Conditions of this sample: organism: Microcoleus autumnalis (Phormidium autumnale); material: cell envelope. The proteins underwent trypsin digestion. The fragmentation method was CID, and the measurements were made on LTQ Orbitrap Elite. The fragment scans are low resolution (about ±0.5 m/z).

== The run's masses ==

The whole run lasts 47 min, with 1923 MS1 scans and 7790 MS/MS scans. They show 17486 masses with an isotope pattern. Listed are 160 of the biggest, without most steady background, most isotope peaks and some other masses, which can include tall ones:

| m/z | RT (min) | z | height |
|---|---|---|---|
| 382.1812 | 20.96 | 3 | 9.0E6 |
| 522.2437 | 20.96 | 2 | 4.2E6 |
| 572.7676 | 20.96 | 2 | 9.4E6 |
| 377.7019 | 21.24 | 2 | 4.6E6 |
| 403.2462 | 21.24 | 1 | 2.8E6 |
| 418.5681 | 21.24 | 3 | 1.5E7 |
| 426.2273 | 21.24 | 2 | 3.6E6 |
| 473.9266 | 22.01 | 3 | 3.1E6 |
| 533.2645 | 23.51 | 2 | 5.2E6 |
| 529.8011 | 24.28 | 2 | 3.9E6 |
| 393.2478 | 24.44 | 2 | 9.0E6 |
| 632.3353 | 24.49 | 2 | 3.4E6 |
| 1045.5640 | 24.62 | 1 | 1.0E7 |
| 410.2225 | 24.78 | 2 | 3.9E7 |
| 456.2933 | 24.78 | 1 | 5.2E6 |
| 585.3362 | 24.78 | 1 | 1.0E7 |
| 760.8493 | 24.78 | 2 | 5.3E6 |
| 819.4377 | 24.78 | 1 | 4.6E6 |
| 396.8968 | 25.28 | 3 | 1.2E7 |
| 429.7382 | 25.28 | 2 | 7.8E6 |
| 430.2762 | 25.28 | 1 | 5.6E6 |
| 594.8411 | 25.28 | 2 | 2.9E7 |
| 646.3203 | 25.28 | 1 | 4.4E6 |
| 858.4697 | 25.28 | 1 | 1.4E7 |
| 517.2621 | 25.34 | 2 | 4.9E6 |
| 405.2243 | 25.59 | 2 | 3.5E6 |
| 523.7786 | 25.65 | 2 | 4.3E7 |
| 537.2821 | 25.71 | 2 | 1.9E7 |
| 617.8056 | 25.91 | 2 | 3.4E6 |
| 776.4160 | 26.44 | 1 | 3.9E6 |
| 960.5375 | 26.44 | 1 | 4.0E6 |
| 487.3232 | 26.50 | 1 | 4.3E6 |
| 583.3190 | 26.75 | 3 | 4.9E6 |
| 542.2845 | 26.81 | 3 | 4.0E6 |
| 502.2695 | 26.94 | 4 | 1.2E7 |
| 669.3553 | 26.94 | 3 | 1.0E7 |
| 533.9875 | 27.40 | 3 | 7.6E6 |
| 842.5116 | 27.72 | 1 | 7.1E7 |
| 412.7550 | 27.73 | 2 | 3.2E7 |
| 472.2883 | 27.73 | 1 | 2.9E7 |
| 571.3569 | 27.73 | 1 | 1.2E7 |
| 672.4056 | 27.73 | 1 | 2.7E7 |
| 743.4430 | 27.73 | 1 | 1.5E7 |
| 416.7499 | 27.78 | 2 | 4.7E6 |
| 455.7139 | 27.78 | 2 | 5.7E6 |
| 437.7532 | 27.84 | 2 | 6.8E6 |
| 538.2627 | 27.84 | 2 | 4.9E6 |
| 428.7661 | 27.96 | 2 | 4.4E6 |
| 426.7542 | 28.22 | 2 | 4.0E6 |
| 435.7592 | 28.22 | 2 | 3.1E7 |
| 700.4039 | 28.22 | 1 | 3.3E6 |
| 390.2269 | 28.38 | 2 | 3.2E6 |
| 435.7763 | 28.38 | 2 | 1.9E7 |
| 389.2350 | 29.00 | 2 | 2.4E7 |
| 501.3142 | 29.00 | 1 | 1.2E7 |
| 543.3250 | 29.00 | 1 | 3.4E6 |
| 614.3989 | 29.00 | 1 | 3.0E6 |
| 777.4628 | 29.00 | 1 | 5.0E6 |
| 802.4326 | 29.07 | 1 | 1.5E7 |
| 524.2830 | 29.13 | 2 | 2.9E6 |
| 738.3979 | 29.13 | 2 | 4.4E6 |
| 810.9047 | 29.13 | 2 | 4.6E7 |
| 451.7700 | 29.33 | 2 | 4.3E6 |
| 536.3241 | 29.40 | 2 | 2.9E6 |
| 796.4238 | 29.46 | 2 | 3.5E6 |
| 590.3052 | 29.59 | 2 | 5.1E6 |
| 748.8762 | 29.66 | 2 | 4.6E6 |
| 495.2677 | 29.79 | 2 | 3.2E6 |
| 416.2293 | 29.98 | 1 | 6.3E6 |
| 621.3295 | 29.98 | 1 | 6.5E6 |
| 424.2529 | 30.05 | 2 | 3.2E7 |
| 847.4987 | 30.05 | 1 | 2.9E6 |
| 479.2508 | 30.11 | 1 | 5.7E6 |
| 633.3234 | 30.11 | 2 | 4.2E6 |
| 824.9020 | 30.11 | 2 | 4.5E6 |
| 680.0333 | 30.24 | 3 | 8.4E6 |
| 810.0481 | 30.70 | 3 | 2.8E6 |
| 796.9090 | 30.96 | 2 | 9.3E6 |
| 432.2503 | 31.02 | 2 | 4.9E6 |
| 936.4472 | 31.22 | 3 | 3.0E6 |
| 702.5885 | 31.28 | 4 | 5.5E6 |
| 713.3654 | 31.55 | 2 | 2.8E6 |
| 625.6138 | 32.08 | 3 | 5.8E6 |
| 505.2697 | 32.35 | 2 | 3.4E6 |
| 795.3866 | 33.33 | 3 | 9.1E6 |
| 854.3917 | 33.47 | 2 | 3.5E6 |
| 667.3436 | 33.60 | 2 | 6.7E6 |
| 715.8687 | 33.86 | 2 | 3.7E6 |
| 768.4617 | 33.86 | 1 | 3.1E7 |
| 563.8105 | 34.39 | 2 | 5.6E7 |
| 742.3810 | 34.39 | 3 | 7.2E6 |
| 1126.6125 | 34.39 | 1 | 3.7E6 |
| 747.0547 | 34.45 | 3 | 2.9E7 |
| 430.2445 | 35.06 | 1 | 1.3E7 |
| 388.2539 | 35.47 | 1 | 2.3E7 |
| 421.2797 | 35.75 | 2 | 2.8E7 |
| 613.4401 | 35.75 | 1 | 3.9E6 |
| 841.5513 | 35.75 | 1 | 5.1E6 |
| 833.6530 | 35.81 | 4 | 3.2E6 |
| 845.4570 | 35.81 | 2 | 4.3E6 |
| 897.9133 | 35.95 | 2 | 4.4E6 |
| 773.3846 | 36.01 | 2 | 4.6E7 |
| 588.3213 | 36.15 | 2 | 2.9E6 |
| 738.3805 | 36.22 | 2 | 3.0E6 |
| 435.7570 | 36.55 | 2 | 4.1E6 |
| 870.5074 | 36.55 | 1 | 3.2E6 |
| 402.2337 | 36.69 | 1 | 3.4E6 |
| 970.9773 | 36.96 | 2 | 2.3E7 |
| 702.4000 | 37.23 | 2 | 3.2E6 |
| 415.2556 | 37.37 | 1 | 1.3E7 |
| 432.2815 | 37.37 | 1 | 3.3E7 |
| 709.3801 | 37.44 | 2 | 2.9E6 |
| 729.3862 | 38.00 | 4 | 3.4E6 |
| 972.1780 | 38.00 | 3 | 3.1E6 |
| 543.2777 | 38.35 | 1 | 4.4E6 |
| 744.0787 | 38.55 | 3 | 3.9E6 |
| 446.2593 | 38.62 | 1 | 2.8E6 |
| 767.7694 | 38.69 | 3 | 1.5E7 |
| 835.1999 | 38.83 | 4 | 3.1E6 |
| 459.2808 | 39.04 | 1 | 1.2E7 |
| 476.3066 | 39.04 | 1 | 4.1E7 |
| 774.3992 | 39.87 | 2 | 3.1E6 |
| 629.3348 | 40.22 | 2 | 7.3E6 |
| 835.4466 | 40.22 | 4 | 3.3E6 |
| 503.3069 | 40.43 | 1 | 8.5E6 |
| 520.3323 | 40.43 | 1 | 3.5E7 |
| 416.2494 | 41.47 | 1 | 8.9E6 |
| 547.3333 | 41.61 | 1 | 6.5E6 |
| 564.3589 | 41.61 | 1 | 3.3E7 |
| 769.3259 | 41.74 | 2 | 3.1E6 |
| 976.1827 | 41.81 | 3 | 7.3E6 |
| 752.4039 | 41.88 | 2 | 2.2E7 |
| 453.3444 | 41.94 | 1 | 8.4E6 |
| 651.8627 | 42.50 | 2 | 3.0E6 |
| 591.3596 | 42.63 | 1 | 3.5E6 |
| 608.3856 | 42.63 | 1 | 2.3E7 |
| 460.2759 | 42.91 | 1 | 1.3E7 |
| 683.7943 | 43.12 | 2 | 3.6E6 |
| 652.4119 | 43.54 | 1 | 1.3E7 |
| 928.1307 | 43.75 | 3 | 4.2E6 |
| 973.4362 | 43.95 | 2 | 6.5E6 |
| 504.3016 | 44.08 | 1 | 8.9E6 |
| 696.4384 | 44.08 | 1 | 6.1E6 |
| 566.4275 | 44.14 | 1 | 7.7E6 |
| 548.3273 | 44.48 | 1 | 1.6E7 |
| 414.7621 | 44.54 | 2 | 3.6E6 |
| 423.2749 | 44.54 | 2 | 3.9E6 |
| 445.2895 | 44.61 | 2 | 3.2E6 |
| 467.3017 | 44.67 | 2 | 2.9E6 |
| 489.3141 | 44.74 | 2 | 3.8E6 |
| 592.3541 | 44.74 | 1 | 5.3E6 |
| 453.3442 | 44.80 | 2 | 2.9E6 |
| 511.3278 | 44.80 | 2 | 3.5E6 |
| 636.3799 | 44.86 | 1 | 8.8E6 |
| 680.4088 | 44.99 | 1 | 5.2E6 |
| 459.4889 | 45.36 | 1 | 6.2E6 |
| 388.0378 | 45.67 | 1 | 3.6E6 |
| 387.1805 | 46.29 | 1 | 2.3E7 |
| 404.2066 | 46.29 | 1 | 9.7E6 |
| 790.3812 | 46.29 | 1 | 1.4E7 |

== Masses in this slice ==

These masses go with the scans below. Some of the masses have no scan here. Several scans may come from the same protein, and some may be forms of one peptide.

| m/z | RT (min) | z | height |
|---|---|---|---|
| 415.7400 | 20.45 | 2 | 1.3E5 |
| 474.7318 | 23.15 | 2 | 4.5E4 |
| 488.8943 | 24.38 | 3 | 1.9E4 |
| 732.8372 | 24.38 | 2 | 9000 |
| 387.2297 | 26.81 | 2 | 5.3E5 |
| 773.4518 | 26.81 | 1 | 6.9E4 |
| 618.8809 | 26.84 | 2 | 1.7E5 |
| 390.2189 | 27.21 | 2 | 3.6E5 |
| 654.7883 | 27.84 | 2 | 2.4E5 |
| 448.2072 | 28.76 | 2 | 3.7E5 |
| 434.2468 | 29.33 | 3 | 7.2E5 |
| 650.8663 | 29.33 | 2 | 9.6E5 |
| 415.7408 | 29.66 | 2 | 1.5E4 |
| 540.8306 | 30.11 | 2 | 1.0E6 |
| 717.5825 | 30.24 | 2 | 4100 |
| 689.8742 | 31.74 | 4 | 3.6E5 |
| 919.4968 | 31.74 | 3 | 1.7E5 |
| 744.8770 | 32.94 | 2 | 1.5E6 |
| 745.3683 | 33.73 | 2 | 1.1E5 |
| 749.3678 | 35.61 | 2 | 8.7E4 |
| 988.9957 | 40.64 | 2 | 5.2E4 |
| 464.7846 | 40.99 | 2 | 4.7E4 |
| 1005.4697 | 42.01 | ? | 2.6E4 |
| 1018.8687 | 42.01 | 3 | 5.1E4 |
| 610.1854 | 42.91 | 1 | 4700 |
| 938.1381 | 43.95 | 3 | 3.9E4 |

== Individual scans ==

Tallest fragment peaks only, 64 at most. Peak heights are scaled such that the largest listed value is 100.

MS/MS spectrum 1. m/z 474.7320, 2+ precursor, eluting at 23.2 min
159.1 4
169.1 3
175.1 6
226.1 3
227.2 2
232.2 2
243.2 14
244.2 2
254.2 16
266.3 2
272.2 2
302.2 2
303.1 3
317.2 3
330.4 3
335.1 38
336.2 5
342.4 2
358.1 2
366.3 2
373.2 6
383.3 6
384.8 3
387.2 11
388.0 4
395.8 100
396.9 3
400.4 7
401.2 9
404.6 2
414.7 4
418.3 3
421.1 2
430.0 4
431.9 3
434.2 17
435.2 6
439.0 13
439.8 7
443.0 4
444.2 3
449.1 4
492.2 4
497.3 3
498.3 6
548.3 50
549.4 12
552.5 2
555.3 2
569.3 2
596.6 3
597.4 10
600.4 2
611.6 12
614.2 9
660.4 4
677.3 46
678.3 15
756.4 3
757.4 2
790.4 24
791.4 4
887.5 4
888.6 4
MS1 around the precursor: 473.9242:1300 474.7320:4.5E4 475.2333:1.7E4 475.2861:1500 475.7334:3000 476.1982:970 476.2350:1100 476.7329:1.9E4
Peak labels: y1 +R at 175.1, y2 +C[+57.0215] at 335.1, y3 +V at 434.2, y4 +N at 548.3, y5 +Q[+0.9840] at 677.3, y6 +L at 790.4, y6(2+) at 395.8, b2 +AS at 159.1, b3 +L at 272.2, b4 +Q[+0.9840] at 401.2, y2-H2O at 317.2, y5-NH3 at 660.4, b3-H2O at 254.2, b5-H2O at 497.3, b5-NH3 at 498.3, b6-NH3 at 597.4, b7-H2O at 756.4, a4 at 373.2, y3 iso1 at 435.2, y4 iso1 at 549.4, y5 iso1 at 678.3, y6 iso1 at 791.4
ID: ASLQ[+0.9840]NVC[+57.0215]R
Match confidence: good
Alternatives: none close

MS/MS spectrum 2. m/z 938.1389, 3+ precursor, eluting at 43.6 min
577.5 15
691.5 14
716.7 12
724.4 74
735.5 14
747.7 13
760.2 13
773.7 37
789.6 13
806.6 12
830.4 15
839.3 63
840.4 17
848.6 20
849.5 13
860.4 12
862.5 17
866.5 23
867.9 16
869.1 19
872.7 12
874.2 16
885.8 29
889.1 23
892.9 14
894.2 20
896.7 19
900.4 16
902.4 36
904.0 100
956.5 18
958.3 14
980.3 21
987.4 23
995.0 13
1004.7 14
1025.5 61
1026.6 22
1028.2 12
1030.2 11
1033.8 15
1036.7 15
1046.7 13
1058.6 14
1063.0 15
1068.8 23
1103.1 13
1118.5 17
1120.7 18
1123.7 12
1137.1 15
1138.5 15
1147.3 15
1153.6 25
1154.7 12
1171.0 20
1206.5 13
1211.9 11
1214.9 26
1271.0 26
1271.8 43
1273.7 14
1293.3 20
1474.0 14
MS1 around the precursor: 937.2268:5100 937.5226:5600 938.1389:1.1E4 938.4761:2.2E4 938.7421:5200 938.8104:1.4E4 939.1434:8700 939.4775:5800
Peak labels: y6 at 724.4, y7 +D at 839.3, y8 +W at 1025.5, y9 +Q at 1153.6, y9(2+) at 577.5, y12(2+) +NII at 747.7, y20(2+) at 1171.0, y22(2+) +PF at 1293.3, b14(2+) at 773.7, b15(2+) +I at 830.4, b17(2+) +QW at 987.4, b22(2+) at 1271.0, b11-H2O at 1138.5, y7 iso1 at 840.4, y8 iso1 at 1026.6, y9 iso1 at 1154.7
ID: NLPFPSGDVQTYNIIQWDPNQLPR
Match confidence: good
Alternatives: none close

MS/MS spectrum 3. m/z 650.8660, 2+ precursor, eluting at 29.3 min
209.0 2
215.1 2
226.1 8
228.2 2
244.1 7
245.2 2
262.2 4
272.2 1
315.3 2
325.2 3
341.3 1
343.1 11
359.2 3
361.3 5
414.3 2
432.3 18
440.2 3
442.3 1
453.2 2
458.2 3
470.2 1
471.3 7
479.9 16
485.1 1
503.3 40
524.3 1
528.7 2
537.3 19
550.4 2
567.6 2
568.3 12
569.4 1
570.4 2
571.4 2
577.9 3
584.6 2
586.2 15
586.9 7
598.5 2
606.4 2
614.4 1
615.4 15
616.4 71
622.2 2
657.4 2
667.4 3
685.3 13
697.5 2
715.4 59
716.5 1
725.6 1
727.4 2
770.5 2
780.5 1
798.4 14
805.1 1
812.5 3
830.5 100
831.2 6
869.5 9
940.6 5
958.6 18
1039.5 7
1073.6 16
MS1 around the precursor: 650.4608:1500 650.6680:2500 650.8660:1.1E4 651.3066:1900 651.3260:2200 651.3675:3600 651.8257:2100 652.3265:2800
Peak labels: y2 +SR at 262.2, y3 +V at 361.3, y4 +A at 432.3, y5 +A at 503.3, y6 +L at 616.4, y7 +V at 715.4, y8 +D at 830.5, y9 +K at 958.6, y9(2+) at 479.9, y10 +D at 1073.6, y10(2+) at 537.3, y11(2+) +V at 586.9, y12(2+) +G at 615.4, b3 +AGV at 228.2, b4 +D at 343.1, b5 +K at 471.3, b6 +D at 586.2, b7 +V at 685.3, b8 +L at 798.4, b9 +A at 869.5, b11 +AV at 1039.5, y2-H2O at 244.1, y6-H2O at 598.5, y8-H2O at 812.5, y11-H2O(2+) at 577.9, y12-H2O(2+) at 606.4, b4-H2O at 325.2, b5-H2O at 453.2, b6-H2O at 568.3, b7-H2O at 667.4, a7 at 657.4, b6-H2O iso1 at 569.4, y7 iso1 at 716.5
ID: AGVDKDVLAAVSR
Match confidence: firm
Alternatives: none close

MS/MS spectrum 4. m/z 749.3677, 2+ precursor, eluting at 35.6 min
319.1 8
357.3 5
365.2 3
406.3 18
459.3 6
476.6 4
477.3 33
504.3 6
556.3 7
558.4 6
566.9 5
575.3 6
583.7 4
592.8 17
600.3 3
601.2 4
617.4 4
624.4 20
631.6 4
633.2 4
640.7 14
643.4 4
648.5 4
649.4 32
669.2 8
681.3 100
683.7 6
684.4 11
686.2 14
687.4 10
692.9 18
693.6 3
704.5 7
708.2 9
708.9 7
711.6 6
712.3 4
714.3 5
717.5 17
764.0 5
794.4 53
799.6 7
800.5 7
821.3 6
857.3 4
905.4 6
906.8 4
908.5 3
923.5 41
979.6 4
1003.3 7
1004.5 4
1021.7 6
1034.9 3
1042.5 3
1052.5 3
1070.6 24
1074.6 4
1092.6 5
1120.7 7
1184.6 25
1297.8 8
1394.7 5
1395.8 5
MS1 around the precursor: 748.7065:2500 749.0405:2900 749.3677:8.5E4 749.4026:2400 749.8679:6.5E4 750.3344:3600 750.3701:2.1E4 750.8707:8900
Peak labels: y3 +GDK at 319.1, y4 +S at 406.3, y5 +A at 477.3, y6 +F at 624.4, y7 +G at 681.3, y8 +L at 794.4, y9 +E at 923.5, y10 +M[+15.9949] at 1070.6, y11 +N at 1184.6, y11(2+) at 592.8, y12 +L at 1297.8, y12(2+) at 649.4, y13(2+) +S at 692.9, b5 at 575.3, b6 +E at 704.5, b10 at 1092.6, y5-H2O at 459.3, y9-H2O at 905.4, y10-H2O at 1052.5, y12-H2O(2+) at 640.7, b5-NH3 at 558.4, b10-H2O at 1074.6
ID: LSLNM[+15.9949]ELGFASGDK
Match confidence: firm
Alternatives: none close

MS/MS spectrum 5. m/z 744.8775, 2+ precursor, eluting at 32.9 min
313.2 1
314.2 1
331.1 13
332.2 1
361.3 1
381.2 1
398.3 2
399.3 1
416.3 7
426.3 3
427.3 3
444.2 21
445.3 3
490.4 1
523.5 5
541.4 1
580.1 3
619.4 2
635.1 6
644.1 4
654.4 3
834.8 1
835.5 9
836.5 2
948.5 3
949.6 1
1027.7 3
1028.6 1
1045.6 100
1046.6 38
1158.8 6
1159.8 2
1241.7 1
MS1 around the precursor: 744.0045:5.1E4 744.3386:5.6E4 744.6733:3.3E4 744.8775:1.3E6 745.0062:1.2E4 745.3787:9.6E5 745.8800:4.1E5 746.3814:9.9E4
Peak labels: y3 +LTK at 361.3, y4 +E at 490.4, y5 +E at 619.4, y7 +TD at 835.5, y8 +L at 948.5, y9 +P at 1045.6, y10 +L at 1158.8, y10(2+) at 580.1, y11(2+) +Q at 644.1, b3 +SDQ at 331.1, b4 +L at 444.2, b5 +P at 541.4, b6 +L at 654.4, b11 at 1241.7, y9-H2O at 1027.7, y11-H2O(2+) at 635.1, b3-H2O at 313.2, b4-H2O at 426.3, b4-NH3 at 427.3, a4 at 416.3, b4 iso1 at 445.3, y7 iso1 at 836.5, y8 iso1 at 949.6, y9 iso1 at 1046.6, y10 iso1 at 1159.8
ID: SDQLPLTDEELTK
Match confidence: firm
Alternatives: none close

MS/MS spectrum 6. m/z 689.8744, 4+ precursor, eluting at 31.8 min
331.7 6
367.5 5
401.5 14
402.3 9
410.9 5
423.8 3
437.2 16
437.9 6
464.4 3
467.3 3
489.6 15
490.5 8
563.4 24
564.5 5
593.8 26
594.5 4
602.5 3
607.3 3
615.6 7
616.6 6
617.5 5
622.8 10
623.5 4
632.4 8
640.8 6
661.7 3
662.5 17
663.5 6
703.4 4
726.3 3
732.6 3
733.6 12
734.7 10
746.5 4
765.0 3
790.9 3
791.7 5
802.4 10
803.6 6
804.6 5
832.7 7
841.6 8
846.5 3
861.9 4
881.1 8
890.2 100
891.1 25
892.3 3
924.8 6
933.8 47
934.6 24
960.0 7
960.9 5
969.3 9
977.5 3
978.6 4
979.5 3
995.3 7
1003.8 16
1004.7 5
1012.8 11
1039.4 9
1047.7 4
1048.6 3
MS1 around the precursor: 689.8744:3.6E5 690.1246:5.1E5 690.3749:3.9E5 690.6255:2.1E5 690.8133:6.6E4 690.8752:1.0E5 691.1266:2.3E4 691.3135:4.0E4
Peak labels: y5 at 632.4, y6 +A at 703.4, y15(2+) at 841.6, y16(2+) +P at 890.2, y16(3+) at 593.8, y17(2+) +S at 933.8, y17(3+) at 622.8, y18(2+) +A at 969.3, y19(2+) +S at 1012.8, b4 at 464.4, b5 +V at 563.4, b6 +V at 662.5, b7 +A at 733.6, b10 +SAS at 978.6, y16-H2O(2+) at 881.1, y19-H2O(2+) at 1003.8, b5 iso1 at 564.5, b6 iso1 at 663.5
ID: HNVLVVASASPTLTHPSQLTAQELSR
Match confidence: firm
Alternatives: none close

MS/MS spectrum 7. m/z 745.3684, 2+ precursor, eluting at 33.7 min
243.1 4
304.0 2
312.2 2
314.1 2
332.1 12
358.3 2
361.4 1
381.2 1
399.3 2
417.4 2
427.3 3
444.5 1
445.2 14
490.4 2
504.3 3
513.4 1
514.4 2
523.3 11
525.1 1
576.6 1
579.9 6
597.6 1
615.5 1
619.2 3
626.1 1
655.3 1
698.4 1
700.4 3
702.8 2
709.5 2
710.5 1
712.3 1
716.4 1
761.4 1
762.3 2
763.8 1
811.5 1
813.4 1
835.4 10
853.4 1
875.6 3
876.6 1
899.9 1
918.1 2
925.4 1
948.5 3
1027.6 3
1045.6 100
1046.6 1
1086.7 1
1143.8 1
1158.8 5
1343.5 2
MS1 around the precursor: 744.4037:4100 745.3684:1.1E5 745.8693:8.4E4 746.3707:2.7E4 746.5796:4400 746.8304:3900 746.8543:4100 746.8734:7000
Compared with scan 5, this peptide measures about 0.98 Da heavier. The peaks in common include scan 5's y5, y7, y8, y9, y10 and y10(2+).
Peak labels: y5 at 619.2, y7 +TD at 835.4, y8 +L at 948.5, y9 +P at 1045.6, y9(2+) at 523.3, y10 +L at 1158.8, y10(2+) at 579.9, b3 +SDQ[+0.9840] at 332.1, b4 +L at 445.2, y9-H2O at 1027.6, b4-H2O at 427.3, a4 at 417.4, y9 iso1 at 1046.6
ID: SDQ[+0.9840]LPLTDEELTK
Match confidence: good
Alternatives: none close

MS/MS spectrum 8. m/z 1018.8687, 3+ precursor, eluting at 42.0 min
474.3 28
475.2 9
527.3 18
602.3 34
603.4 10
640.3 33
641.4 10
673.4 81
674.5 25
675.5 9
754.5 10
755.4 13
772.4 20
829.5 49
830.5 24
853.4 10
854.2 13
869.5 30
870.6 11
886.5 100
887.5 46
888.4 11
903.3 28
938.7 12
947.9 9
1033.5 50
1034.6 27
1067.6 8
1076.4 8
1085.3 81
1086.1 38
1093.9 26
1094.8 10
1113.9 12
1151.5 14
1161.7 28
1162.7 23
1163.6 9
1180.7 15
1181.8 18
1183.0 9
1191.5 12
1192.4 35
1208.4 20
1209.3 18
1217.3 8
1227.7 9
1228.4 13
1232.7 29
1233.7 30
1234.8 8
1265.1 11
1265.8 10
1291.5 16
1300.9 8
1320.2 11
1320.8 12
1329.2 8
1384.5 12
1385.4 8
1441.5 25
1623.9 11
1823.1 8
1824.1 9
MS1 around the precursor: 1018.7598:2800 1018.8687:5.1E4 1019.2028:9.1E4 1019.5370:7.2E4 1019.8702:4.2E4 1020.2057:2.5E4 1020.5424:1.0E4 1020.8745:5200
Peak labels: y4 at 474.3, y5 +Q at 602.3, y6 +A at 673.4, y7 +V at 772.4, y8 +G at 829.5, y9 +G at 886.5, y10 +F at 1033.5, y11 +Q at 1161.7, y12 +A at 1232.7, y21(2+) at 1093.9, y22(2+) +D at 1151.5, y23(2+) +N at 1208.4, y24(2+) +I at 1265.1, y26(2+) +GA at 1329.2, b6 at 527.3, b7 +I at 640.3, b8 +N at 754.5, b9 +D at 869.5, b11 +PT at 1067.6, b12 +L at 1180.7, b18 at 1823.1, b21(2+) +AQF at 1085.3, b22(2+) +G at 1113.9, b24(2+) +GV at 1191.5, b28(2+) at 1384.5, b17-H2O(2+) at 853.4, b15(2+) or y7-NH3 at 755.4, y4 iso1 at 475.2, y5 iso1 at 603.4, b7 iso1 at 641.4, y6 iso1 at 674.5, y8 iso1 at 830.5, b9 iso1 at 870.6, y9 iso1 at 887.5, y10 iso1 at 1034.6, b18 iso1 at 1824.1
ID: ALDVGAINDPTLNQSLTVAQFGGVAQGELR
Match confidence: firm
Alternatives: none close

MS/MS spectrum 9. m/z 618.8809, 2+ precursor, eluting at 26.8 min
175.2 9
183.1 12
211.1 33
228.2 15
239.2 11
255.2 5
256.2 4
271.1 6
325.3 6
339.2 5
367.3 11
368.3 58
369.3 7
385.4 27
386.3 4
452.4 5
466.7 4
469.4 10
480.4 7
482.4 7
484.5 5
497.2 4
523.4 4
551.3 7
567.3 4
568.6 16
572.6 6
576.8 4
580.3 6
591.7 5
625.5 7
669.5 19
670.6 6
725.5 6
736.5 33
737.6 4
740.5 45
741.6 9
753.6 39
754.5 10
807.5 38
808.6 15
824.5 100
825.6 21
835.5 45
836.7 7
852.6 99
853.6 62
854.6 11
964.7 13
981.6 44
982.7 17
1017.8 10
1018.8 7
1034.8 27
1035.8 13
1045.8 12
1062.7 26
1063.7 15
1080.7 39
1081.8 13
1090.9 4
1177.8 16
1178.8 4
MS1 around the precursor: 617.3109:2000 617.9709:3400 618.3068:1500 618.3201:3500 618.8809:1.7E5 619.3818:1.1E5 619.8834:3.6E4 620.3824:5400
Peak labels: y1 +R at 175.2, y3 +PL at 385.4, y4 +V at 484.5, y6 +GQ at 669.5, y7 +A at 740.5, y8 +L at 853.6, y9 +Q at 981.6, y10 +V at 1080.7, b2 +RV at 256.2, b5 +QLA at 568.6, b6 +G at 625.5, b7 +Q at 753.6, b8 +V at 852.6, b10 +PL at 1062.7, y9-NH3 at 964.7, b2-NH3 at 239.2, b3-NH3 at 367.3, b4-NH3 at 480.4, b5-NH3 at 551.3, b7-NH3 at 736.5, b8-NH3 at 835.5, b10-NH3 at 1045.8, a2 at 228.2, a4 at 469.4, a7 at 725.5, y3-NH3 or b7-H2O(2+) at 368.3, y3 iso1 at 386.3, y6 iso1 at 670.6, b7-NH3 iso1 at 737.6, y7 iso1 at 741.6, b7 iso1 at 754.5, y8 iso1 at 854.6, y9 iso1 at 982.7, b10 iso1 at 1063.7, y10 iso1 at 1081.8
ID: RVQLAGQVPLR
Match confidence: firm
Alternatives: none close

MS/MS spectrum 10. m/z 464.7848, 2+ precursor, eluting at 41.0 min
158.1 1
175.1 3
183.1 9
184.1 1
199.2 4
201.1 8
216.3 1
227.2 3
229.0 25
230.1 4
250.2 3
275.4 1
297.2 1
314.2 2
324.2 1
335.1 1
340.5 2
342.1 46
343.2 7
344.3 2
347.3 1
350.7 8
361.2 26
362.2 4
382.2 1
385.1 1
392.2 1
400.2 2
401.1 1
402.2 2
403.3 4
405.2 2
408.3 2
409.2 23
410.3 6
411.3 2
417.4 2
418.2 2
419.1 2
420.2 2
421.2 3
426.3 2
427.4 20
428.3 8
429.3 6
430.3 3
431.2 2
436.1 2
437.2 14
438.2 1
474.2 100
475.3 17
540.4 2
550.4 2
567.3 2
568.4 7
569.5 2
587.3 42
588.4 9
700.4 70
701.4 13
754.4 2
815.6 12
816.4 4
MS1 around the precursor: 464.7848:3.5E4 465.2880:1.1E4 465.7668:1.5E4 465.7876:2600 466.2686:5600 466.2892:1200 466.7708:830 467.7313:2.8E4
Peak labels: y1 +R at 175.1, y2 +W at 361.2, y3 +L at 474.2, y4 +I at 587.3, y5 +L at 700.4, y5(2+) at 350.7, y6 +D at 815.6, b2 +ID at 229.0, b3 +L at 342.1, b5 +IL at 568.4, b4-H2O at 437.2, b5-H2O at 550.4, a2 at 201.1, y2 iso1 at 362.2, b4-H2O iso1 at 438.2, y3 iso1 at 475.3, b5 iso1 at 569.5, y4 iso1 at 588.4, y5 iso1 at 701.4, y6 iso1 at 816.4
ID: IDLILWR
Match confidence: firm
Alternatives: none close

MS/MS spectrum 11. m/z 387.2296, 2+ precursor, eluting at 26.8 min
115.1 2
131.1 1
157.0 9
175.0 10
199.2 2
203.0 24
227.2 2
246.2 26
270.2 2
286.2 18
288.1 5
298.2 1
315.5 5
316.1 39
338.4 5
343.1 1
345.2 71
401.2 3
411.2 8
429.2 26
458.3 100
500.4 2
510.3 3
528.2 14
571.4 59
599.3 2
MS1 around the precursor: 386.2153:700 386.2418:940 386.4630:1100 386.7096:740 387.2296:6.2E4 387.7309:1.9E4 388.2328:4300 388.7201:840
Peak labels: y2 +AR at 246.2, y3 +V at 345.2, y4 +L at 458.3, y5 +I at 571.4, y5(2+) at 286.2, b2 +SD at 203.0, b3 +I at 316.1, b4 +L at 429.2, b5 +V at 528.2, b6 +A at 599.3, y1-H2O at 157.0, b4-H2O at 411.2, b5-H2O at 510.3, a3 at 288.1, a4 at 401.2, a2 or y1 at 175.0
ID: SDILVAR
Match confidence: firm
Alternatives: none close

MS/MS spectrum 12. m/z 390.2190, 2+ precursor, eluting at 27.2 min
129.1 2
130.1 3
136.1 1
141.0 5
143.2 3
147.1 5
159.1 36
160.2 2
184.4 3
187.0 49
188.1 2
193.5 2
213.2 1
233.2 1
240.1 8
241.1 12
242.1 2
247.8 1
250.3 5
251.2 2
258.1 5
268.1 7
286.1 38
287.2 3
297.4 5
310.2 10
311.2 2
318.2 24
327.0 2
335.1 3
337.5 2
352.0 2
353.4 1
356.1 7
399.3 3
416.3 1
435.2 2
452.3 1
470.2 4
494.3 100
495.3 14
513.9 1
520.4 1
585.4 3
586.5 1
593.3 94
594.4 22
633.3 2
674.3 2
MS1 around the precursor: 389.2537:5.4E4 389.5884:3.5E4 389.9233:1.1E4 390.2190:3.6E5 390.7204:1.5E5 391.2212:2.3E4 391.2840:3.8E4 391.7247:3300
Peak labels: y1 +K at 147.1, y2 +Y at 310.2, y4 +LA at 494.3, y5 +V at 593.3, y5(2+) at 297.4, b2 +DA at 187.0, b3 +V at 286.1, b4 +L at 399.3, b5 +A at 470.2, y1-H2O at 129.1, y1-NH3 at 130.1, b3-H2O at 268.1, a2 at 159.1, a3 at 258.1, y4 iso1 at 495.3, y5 iso1 at 594.4
ID: DAVLAYK
Match confidence: good
Alternatives: none close

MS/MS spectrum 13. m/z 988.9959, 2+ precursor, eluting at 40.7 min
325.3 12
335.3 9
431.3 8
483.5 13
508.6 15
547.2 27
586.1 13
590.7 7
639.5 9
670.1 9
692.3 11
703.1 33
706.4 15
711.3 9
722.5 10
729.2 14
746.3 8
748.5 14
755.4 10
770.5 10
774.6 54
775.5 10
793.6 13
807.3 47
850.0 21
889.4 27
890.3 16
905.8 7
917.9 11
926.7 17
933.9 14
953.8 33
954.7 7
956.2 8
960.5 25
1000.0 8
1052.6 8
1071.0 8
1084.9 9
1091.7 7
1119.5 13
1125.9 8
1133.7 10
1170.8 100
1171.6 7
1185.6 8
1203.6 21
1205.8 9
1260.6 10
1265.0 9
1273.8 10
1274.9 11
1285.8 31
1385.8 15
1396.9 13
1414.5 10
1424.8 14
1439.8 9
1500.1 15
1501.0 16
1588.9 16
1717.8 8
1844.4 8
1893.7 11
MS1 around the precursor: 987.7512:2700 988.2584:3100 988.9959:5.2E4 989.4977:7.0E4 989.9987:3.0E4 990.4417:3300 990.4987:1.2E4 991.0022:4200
Peak labels: y6 at 703.1, y7 +A at 774.6, y8 +D at 889.4, y9 +A at 960.5, y11 +PL at 1170.8, y11(2+) at 586.1, y12 +D at 1285.8, y14 +SQ at 1501.0, b6 at 692.3, b7 +D at 807.3, b11 at 1203.6, b12 +A at 1274.9, b16 at 1717.8, b11-H2O at 1185.6, y7 iso1 at 775.5, y8 iso1 at 890.3, y11 iso1 at 1171.6
ID: IFSESQDPLADALQDSIK
Match confidence: firm
Alternatives: none close

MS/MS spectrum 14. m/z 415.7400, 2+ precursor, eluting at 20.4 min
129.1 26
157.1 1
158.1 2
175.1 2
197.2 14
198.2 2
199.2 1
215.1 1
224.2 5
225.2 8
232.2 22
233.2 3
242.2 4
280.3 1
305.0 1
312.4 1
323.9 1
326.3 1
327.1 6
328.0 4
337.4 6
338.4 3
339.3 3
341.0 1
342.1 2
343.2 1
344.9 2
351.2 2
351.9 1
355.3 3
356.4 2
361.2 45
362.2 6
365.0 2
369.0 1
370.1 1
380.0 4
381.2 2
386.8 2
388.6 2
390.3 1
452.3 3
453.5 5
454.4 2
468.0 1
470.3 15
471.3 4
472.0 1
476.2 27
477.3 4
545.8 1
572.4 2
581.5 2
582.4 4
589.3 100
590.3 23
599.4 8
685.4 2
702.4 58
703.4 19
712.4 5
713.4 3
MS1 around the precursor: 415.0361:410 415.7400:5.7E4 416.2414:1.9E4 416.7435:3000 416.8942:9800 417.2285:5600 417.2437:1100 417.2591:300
Peak labels: y2 +GR at 232.2, y3 +Q[+0.9840] at 361.2, y5 +VE at 589.3, y6 +L at 702.4, b2 +KL at 242.2, b4 +VE at 470.3, b5 +Q[+0.9840] at 599.4, y5-NH3 at 572.4, b2-H2O at 224.2, b2-NH3 at 225.2, b4-H2O at 452.3, b5-NH3 at 582.4, y3 iso1 at 362.2, b4 iso1 at 471.3, y5 iso1 at 590.3, y6 iso1 at 703.4
ID: KLVEQ[+0.9840]GR
Match confidence: firm
Alternatives: none close

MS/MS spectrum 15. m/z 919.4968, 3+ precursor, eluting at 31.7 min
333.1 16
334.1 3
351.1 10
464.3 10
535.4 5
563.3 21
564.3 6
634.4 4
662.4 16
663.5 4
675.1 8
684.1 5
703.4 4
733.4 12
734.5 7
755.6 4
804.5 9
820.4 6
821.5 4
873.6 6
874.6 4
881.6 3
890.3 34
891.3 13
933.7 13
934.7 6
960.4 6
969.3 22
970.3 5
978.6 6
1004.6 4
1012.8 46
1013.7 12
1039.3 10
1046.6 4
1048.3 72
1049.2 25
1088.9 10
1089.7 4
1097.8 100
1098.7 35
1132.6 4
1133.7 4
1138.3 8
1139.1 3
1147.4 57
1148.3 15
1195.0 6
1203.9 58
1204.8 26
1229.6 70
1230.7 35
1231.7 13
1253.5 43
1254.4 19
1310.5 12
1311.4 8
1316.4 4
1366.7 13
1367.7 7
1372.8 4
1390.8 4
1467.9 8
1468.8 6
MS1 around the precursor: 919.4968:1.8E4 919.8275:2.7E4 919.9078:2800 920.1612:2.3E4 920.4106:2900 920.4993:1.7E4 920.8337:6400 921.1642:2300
Same neutral mass as scan 6, in a different charge state and at about the same time. Recurring here: scan 6's b6, b7, b10, y6, y16(2+), y17(2+), y18(2+) and y19(2+).
Peak labels: y6 at 703.4, y7 +T at 804.5, y10 +SQL at 1132.6, y11 +P at 1229.6, y12 +H at 1366.7, y16(2+) at 890.3, y17(2+) +S at 933.7, y18(2+) +A at 969.3, y19(2+) +S at 1012.8, y20(2+) +A at 1048.3, y21(2+) +V at 1097.8, y22(2+) +V at 1147.4, y23(2+) +L at 1203.9, y24(2+) +V at 1253.5, y25(2+) +N at 1310.5, b3 +HNV at 351.1, b4 +L at 464.3, b5 +V at 563.3, b6 +V at 662.4, b7 +A at 733.4, b8 +S at 820.4, b10 +AS at 978.6, b14 at 1390.8, b3-H2O at 333.1, b9-H2O at 873.6, b14-H2O at 1372.8, a6 at 634.4, b5 iso1 at 564.3, b6 iso1 at 663.5, b8 iso1 at 821.5, b9-H2O iso1 at 874.6, y10 iso1 at 1133.7, y11 iso1 at 1230.7, y12 iso1 at 1367.7
ID: HNVLVVASASPTLTHPSQLTAQELSR
Match confidence: firm
Alternatives: none close

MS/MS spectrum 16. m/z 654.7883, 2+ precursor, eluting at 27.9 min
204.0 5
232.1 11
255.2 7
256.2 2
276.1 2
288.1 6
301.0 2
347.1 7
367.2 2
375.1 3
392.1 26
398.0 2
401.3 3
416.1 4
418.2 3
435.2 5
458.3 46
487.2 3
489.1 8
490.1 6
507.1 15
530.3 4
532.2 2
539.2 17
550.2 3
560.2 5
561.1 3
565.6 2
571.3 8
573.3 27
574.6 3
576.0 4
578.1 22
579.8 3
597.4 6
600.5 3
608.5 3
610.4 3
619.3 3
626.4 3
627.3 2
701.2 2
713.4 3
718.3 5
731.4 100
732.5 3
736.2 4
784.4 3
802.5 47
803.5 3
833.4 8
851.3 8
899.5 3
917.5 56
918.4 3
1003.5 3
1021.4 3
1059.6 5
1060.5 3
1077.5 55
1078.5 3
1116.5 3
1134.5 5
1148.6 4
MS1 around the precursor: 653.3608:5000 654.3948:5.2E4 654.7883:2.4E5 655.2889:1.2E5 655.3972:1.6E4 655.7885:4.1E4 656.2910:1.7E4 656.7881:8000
Peak labels: y2 +IR at 288.1, y3 +L at 401.3, y4 +G at 458.3, y5 +D at 573.3, y7 +SA at 731.4, y8 +A at 802.5, y9 +D at 917.5, y10 +C[+57.0215] at 1077.5, y10(2+) at 539.2, y11 +A at 1148.6, b2 +C[+57.0215]A at 232.1, b3 +C[+57.0215] at 392.1, b4 +D at 507.1, b5 +A at 578.1, b7 +SA at 736.2, b8 +D at 851.3, b10 +GL at 1021.4, b11 +I at 1134.5, y6-H2O at 626.4, y7-H2O at 713.4, y8-H2O at 784.4, y9-H2O at 899.5, b4-H2O at 489.1, b5-H2O at 560.2, b7-H2O at 718.3, b11-H2O at 1116.5, a2 at 204.0, a5 at 550.2, y7 iso1 at 732.5, y8 iso1 at 803.5, y9 iso1 at 918.4, y10 iso1 at 1078.5
ID: C[+57.0215]AC[+57.0215]DASADGLIR
Match confidence: firm
Alternatives: none close

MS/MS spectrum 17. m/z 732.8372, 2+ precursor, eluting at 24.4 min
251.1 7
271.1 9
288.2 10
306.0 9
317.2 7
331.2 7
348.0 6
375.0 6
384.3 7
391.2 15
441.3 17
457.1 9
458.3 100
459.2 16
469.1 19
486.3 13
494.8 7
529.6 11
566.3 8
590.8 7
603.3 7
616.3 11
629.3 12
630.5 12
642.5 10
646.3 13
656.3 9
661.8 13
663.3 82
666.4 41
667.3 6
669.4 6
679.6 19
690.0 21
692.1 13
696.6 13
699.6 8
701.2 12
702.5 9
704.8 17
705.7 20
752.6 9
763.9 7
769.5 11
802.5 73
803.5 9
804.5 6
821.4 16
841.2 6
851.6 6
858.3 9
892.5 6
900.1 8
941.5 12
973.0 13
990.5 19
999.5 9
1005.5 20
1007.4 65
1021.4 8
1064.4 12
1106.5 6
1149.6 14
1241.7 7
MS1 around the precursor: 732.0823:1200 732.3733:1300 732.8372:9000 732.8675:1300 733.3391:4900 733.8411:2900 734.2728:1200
Against scan 16, this peptide measures about 156.10 Da heavier. Recurring here: that scan's y2, y4 and y8. Moved by the same mass: that scan's b4 to 663.3 (b5 here), b7 to 892.5 (b8 here), b8 to 1007.4 (b9 here).
Peak labels: y2 +IR at 288.2, y4 +GL at 458.3, y8 at 802.5, b2 +RC[+57.0215] at 317.2, b5 +AC[+57.0215]D at 663.3, b7 +AS at 821.4, b8 +A at 892.5, b9 +D at 1007.4, b10 +G at 1064.4, y3-NH3 at 384.3, y4-NH3 at 441.3, b5-NH3 at 646.3, b9-NH3 at 990.5, y4 iso1 at 459.2, y8 iso1 at 803.5
ID: RC[+57.0215]AC[+57.0215]DASADGLIR
Match confidence: firm
Alternatives: none close

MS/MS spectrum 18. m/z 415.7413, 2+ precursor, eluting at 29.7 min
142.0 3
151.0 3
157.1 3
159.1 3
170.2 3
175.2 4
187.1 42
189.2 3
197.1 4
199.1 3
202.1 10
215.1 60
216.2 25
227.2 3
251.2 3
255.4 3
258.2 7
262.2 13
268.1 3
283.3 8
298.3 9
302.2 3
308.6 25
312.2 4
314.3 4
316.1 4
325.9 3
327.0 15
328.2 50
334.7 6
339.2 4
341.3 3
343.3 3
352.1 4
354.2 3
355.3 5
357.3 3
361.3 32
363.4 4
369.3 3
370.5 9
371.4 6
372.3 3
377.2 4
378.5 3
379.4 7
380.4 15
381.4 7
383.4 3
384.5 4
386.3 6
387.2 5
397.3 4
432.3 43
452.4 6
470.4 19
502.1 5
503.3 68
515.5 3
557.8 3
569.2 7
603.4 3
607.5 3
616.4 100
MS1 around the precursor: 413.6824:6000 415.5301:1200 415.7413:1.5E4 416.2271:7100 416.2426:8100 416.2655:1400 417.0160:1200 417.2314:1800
Against scan 3, the neutral mass is about 470.25 Da lighter. Recurring here: that scan's y2, y3, y4, y5 and y6. Moved by the same mass: that scan's b7 to 215.1 (b2 here), b8 to 328.2 (b3 here).
Peak labels: y1 +R at 175.2, y2 +S at 262.2, y3 +V at 361.3, y4 +A at 432.3, y5 +A at 503.3, y6 +L at 616.4, y6(2+) at 308.6, b2 +DV at 215.1, b3 +L at 328.2, b5 +AA at 470.4, b2-H2O at 197.1, b5-H2O at 452.4, a2 at 187.1
ID: DVLAAVSR
Match confidence: firm
Alternatives: none close

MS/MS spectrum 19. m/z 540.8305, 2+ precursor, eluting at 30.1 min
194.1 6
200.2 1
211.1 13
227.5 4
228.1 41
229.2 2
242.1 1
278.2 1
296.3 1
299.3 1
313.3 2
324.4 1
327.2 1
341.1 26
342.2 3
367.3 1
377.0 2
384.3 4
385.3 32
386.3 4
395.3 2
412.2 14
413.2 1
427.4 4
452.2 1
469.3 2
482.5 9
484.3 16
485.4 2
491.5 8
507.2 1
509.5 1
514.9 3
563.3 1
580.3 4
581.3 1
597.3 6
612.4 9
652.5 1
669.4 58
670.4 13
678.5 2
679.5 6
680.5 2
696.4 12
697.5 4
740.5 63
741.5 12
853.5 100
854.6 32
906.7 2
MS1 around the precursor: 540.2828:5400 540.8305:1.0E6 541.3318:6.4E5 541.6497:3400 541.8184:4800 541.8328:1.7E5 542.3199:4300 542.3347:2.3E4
Against scan 9, the neutral mass is about 156.10 Da lighter. Recurring here: that scan's y3, y4, y6, y7 and y8. Moved by the same mass: that scan's b5 to 412.2 (b4 here), b7 to 597.3 (b6 here), b8 to 696.4 (b7 here), b10 to 906.7 (b9 here).
Peak labels: y3 +PLR at 385.3, y4 +V at 484.3, y5 +Q at 612.4, y6 +G at 669.4, y7 +A at 740.5, y8 +L at 853.5, y8(2+) at 427.4, y9(2+) +Q at 491.5, b2 +VQ at 228.1, b3 +L at 341.1, b4 +A at 412.2, b6 +GQ at 597.3, b7 +V at 696.4, b9 +PL at 906.7, b2-NH3 at 211.1, b6-NH3 at 580.3, b7-H2O at 678.5, b7-NH3 at 679.5, a3 at 313.3, a4 at 384.3, y3 iso1 at 386.3, b4 iso1 at 413.2, y4 iso1 at 485.4, b6-NH3 iso1 at 581.3, y6 iso1 at 670.4, b7-NH3 iso1 at 680.5, b7 iso1 at 697.5, y7 iso1 at 741.5, y8 iso1 at 854.6
ID: VQLAGQVPLR
Match confidence: firm
Alternatives: none close

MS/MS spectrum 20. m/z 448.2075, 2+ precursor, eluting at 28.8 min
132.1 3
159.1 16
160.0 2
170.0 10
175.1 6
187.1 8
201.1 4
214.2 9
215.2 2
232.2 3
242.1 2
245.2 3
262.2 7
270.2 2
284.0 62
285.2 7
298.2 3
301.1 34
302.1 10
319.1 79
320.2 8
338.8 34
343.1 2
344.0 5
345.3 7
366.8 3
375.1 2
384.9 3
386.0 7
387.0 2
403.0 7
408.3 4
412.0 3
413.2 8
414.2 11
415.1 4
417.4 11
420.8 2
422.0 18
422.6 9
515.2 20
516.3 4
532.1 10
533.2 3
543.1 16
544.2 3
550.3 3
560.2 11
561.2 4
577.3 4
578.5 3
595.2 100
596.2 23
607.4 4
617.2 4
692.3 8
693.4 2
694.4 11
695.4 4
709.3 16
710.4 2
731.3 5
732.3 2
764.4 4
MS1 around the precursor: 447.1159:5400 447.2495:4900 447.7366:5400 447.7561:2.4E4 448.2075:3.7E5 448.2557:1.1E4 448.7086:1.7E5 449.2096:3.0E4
Peak labels: y1 +R at 175.1, y2 +S at 262.2, y3 +G at 319.1, y5 +FE at 595.2, y6 +N at 709.3, b2 +WN at 301.1, y2-NH3 at 245.2, y6-NH3 at 692.3, b2-NH3 at 284.0, b4-NH3 at 560.2, b5-NH3 at 617.2, b4-NH3 iso1 at 561.2, y5 iso1 at 596.2, y6-NH3 iso1 at 693.4, y6 iso1 at 710.4
ID: WNFEGSR
Match confidence: good
Alternatives: none close

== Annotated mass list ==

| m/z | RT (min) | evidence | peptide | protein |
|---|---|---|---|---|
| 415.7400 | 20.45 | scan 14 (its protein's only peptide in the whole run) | KLVEQ[+0.9840]GR | DUF4209 domain-containing protein (A0A7Y4IID4) (rests on one peptide) |
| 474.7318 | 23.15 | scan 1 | ASLQ[+0.9840]NVC[+57.0215]R | Uncharacterized protein (Q1D0K0) |
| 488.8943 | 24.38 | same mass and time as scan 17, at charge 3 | RC[+57.0215]AC[+57.0215]DASADGLIR | Uncharacterized protein (Q1D0K0) |
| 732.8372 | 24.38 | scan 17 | RC[+57.0215]AC[+57.0215]DASADGLIR | Uncharacterized protein (Q1D0K0) |
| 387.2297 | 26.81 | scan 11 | SDILVAR | Uncharacterized protein (Q1D0K0) |
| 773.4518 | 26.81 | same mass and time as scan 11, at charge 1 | SDILVAR | Uncharacterized protein (Q1D0K0) |
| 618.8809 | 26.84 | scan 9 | RVQLAGQVPLR | Uncharacterized protein (Q1D0K0) |
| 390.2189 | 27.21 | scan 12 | DAVLAYK | Uncharacterized protein (Q1D0K0) |
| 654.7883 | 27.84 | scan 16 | C[+57.0215]AC[+57.0215]DASADGLIR | Uncharacterized protein (Q1D0K0) |
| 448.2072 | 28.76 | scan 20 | WNFEGSR | Uncharacterized protein (Q1D0K0) |
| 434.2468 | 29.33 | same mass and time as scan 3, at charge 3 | AGVDKDVLAAVSR | Uncharacterized protein (Q1D0K0) |
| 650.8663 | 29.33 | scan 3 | AGVDKDVLAAVSR | Uncharacterized protein (Q1D0K0) |
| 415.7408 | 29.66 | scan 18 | DVLAAVSR | Uncharacterized protein (Q1D0K0) |
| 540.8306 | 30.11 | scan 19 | VQLAGQVPLR | Uncharacterized protein (Q1D0K0) |
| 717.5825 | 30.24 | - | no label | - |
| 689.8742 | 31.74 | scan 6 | HNVLVVASASPTLTHPSQLTAQELSR | Uncharacterized protein (Q1D0K0) |
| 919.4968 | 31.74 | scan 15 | HNVLVVASASPTLTHPSQLTAQELSR | Uncharacterized protein (Q1D0K0) |
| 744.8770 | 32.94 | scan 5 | SDQLPLTDEELTK | Uncharacterized protein (Q1D0K0) |
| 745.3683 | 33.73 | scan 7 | SDQ[+0.9840]LPLTDEELTK | Uncharacterized protein (Q1D0K0) |
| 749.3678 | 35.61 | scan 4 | LSLNM[+15.9949]ELGFASGDK | TIGR04551 family protein (Q1CZV5) |
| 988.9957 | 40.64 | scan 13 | IFSESQDPLADALQDSIK | TIGR04551 family protein (Q1CZV5) |
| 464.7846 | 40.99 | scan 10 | IDLILWR | TIGR04551 family protein (Q1CZV5) |
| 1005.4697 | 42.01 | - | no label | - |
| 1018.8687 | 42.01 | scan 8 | ALDVGAINDPTLNQSLTVAQFGGVAQGELR | TIGR04551 family protein (Q1CZV5) |
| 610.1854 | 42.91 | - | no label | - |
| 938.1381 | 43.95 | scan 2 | NLPFPSGDVQTYNIIQWDPNQLPR | Uncharacterized protein (Q1D0K0) |

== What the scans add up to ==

- Scans 1, 2, 3, 5, 6, 7, 9, 11, 12, 15, 16, 17, 18, 19 and 20: 13 peptides of Uncharacterized protein (MXAN_5685, Q1D0K0, Myxococcus xanthus). These scans cover residues 30-53, 58-70, 89-101, 105-117, 180-186, 190-200, 205-230, 241-248 and 256-269 of its 275 residues.
- Scans 4, 8, 10 and 13: 4 peptides of TIGR04551 family protein (MXAN_5931, Q1CZV5, Myxococcus xanthus). These scans cover residues 262-279, 460-489, 495-508 and 560-566 of its 671 residues.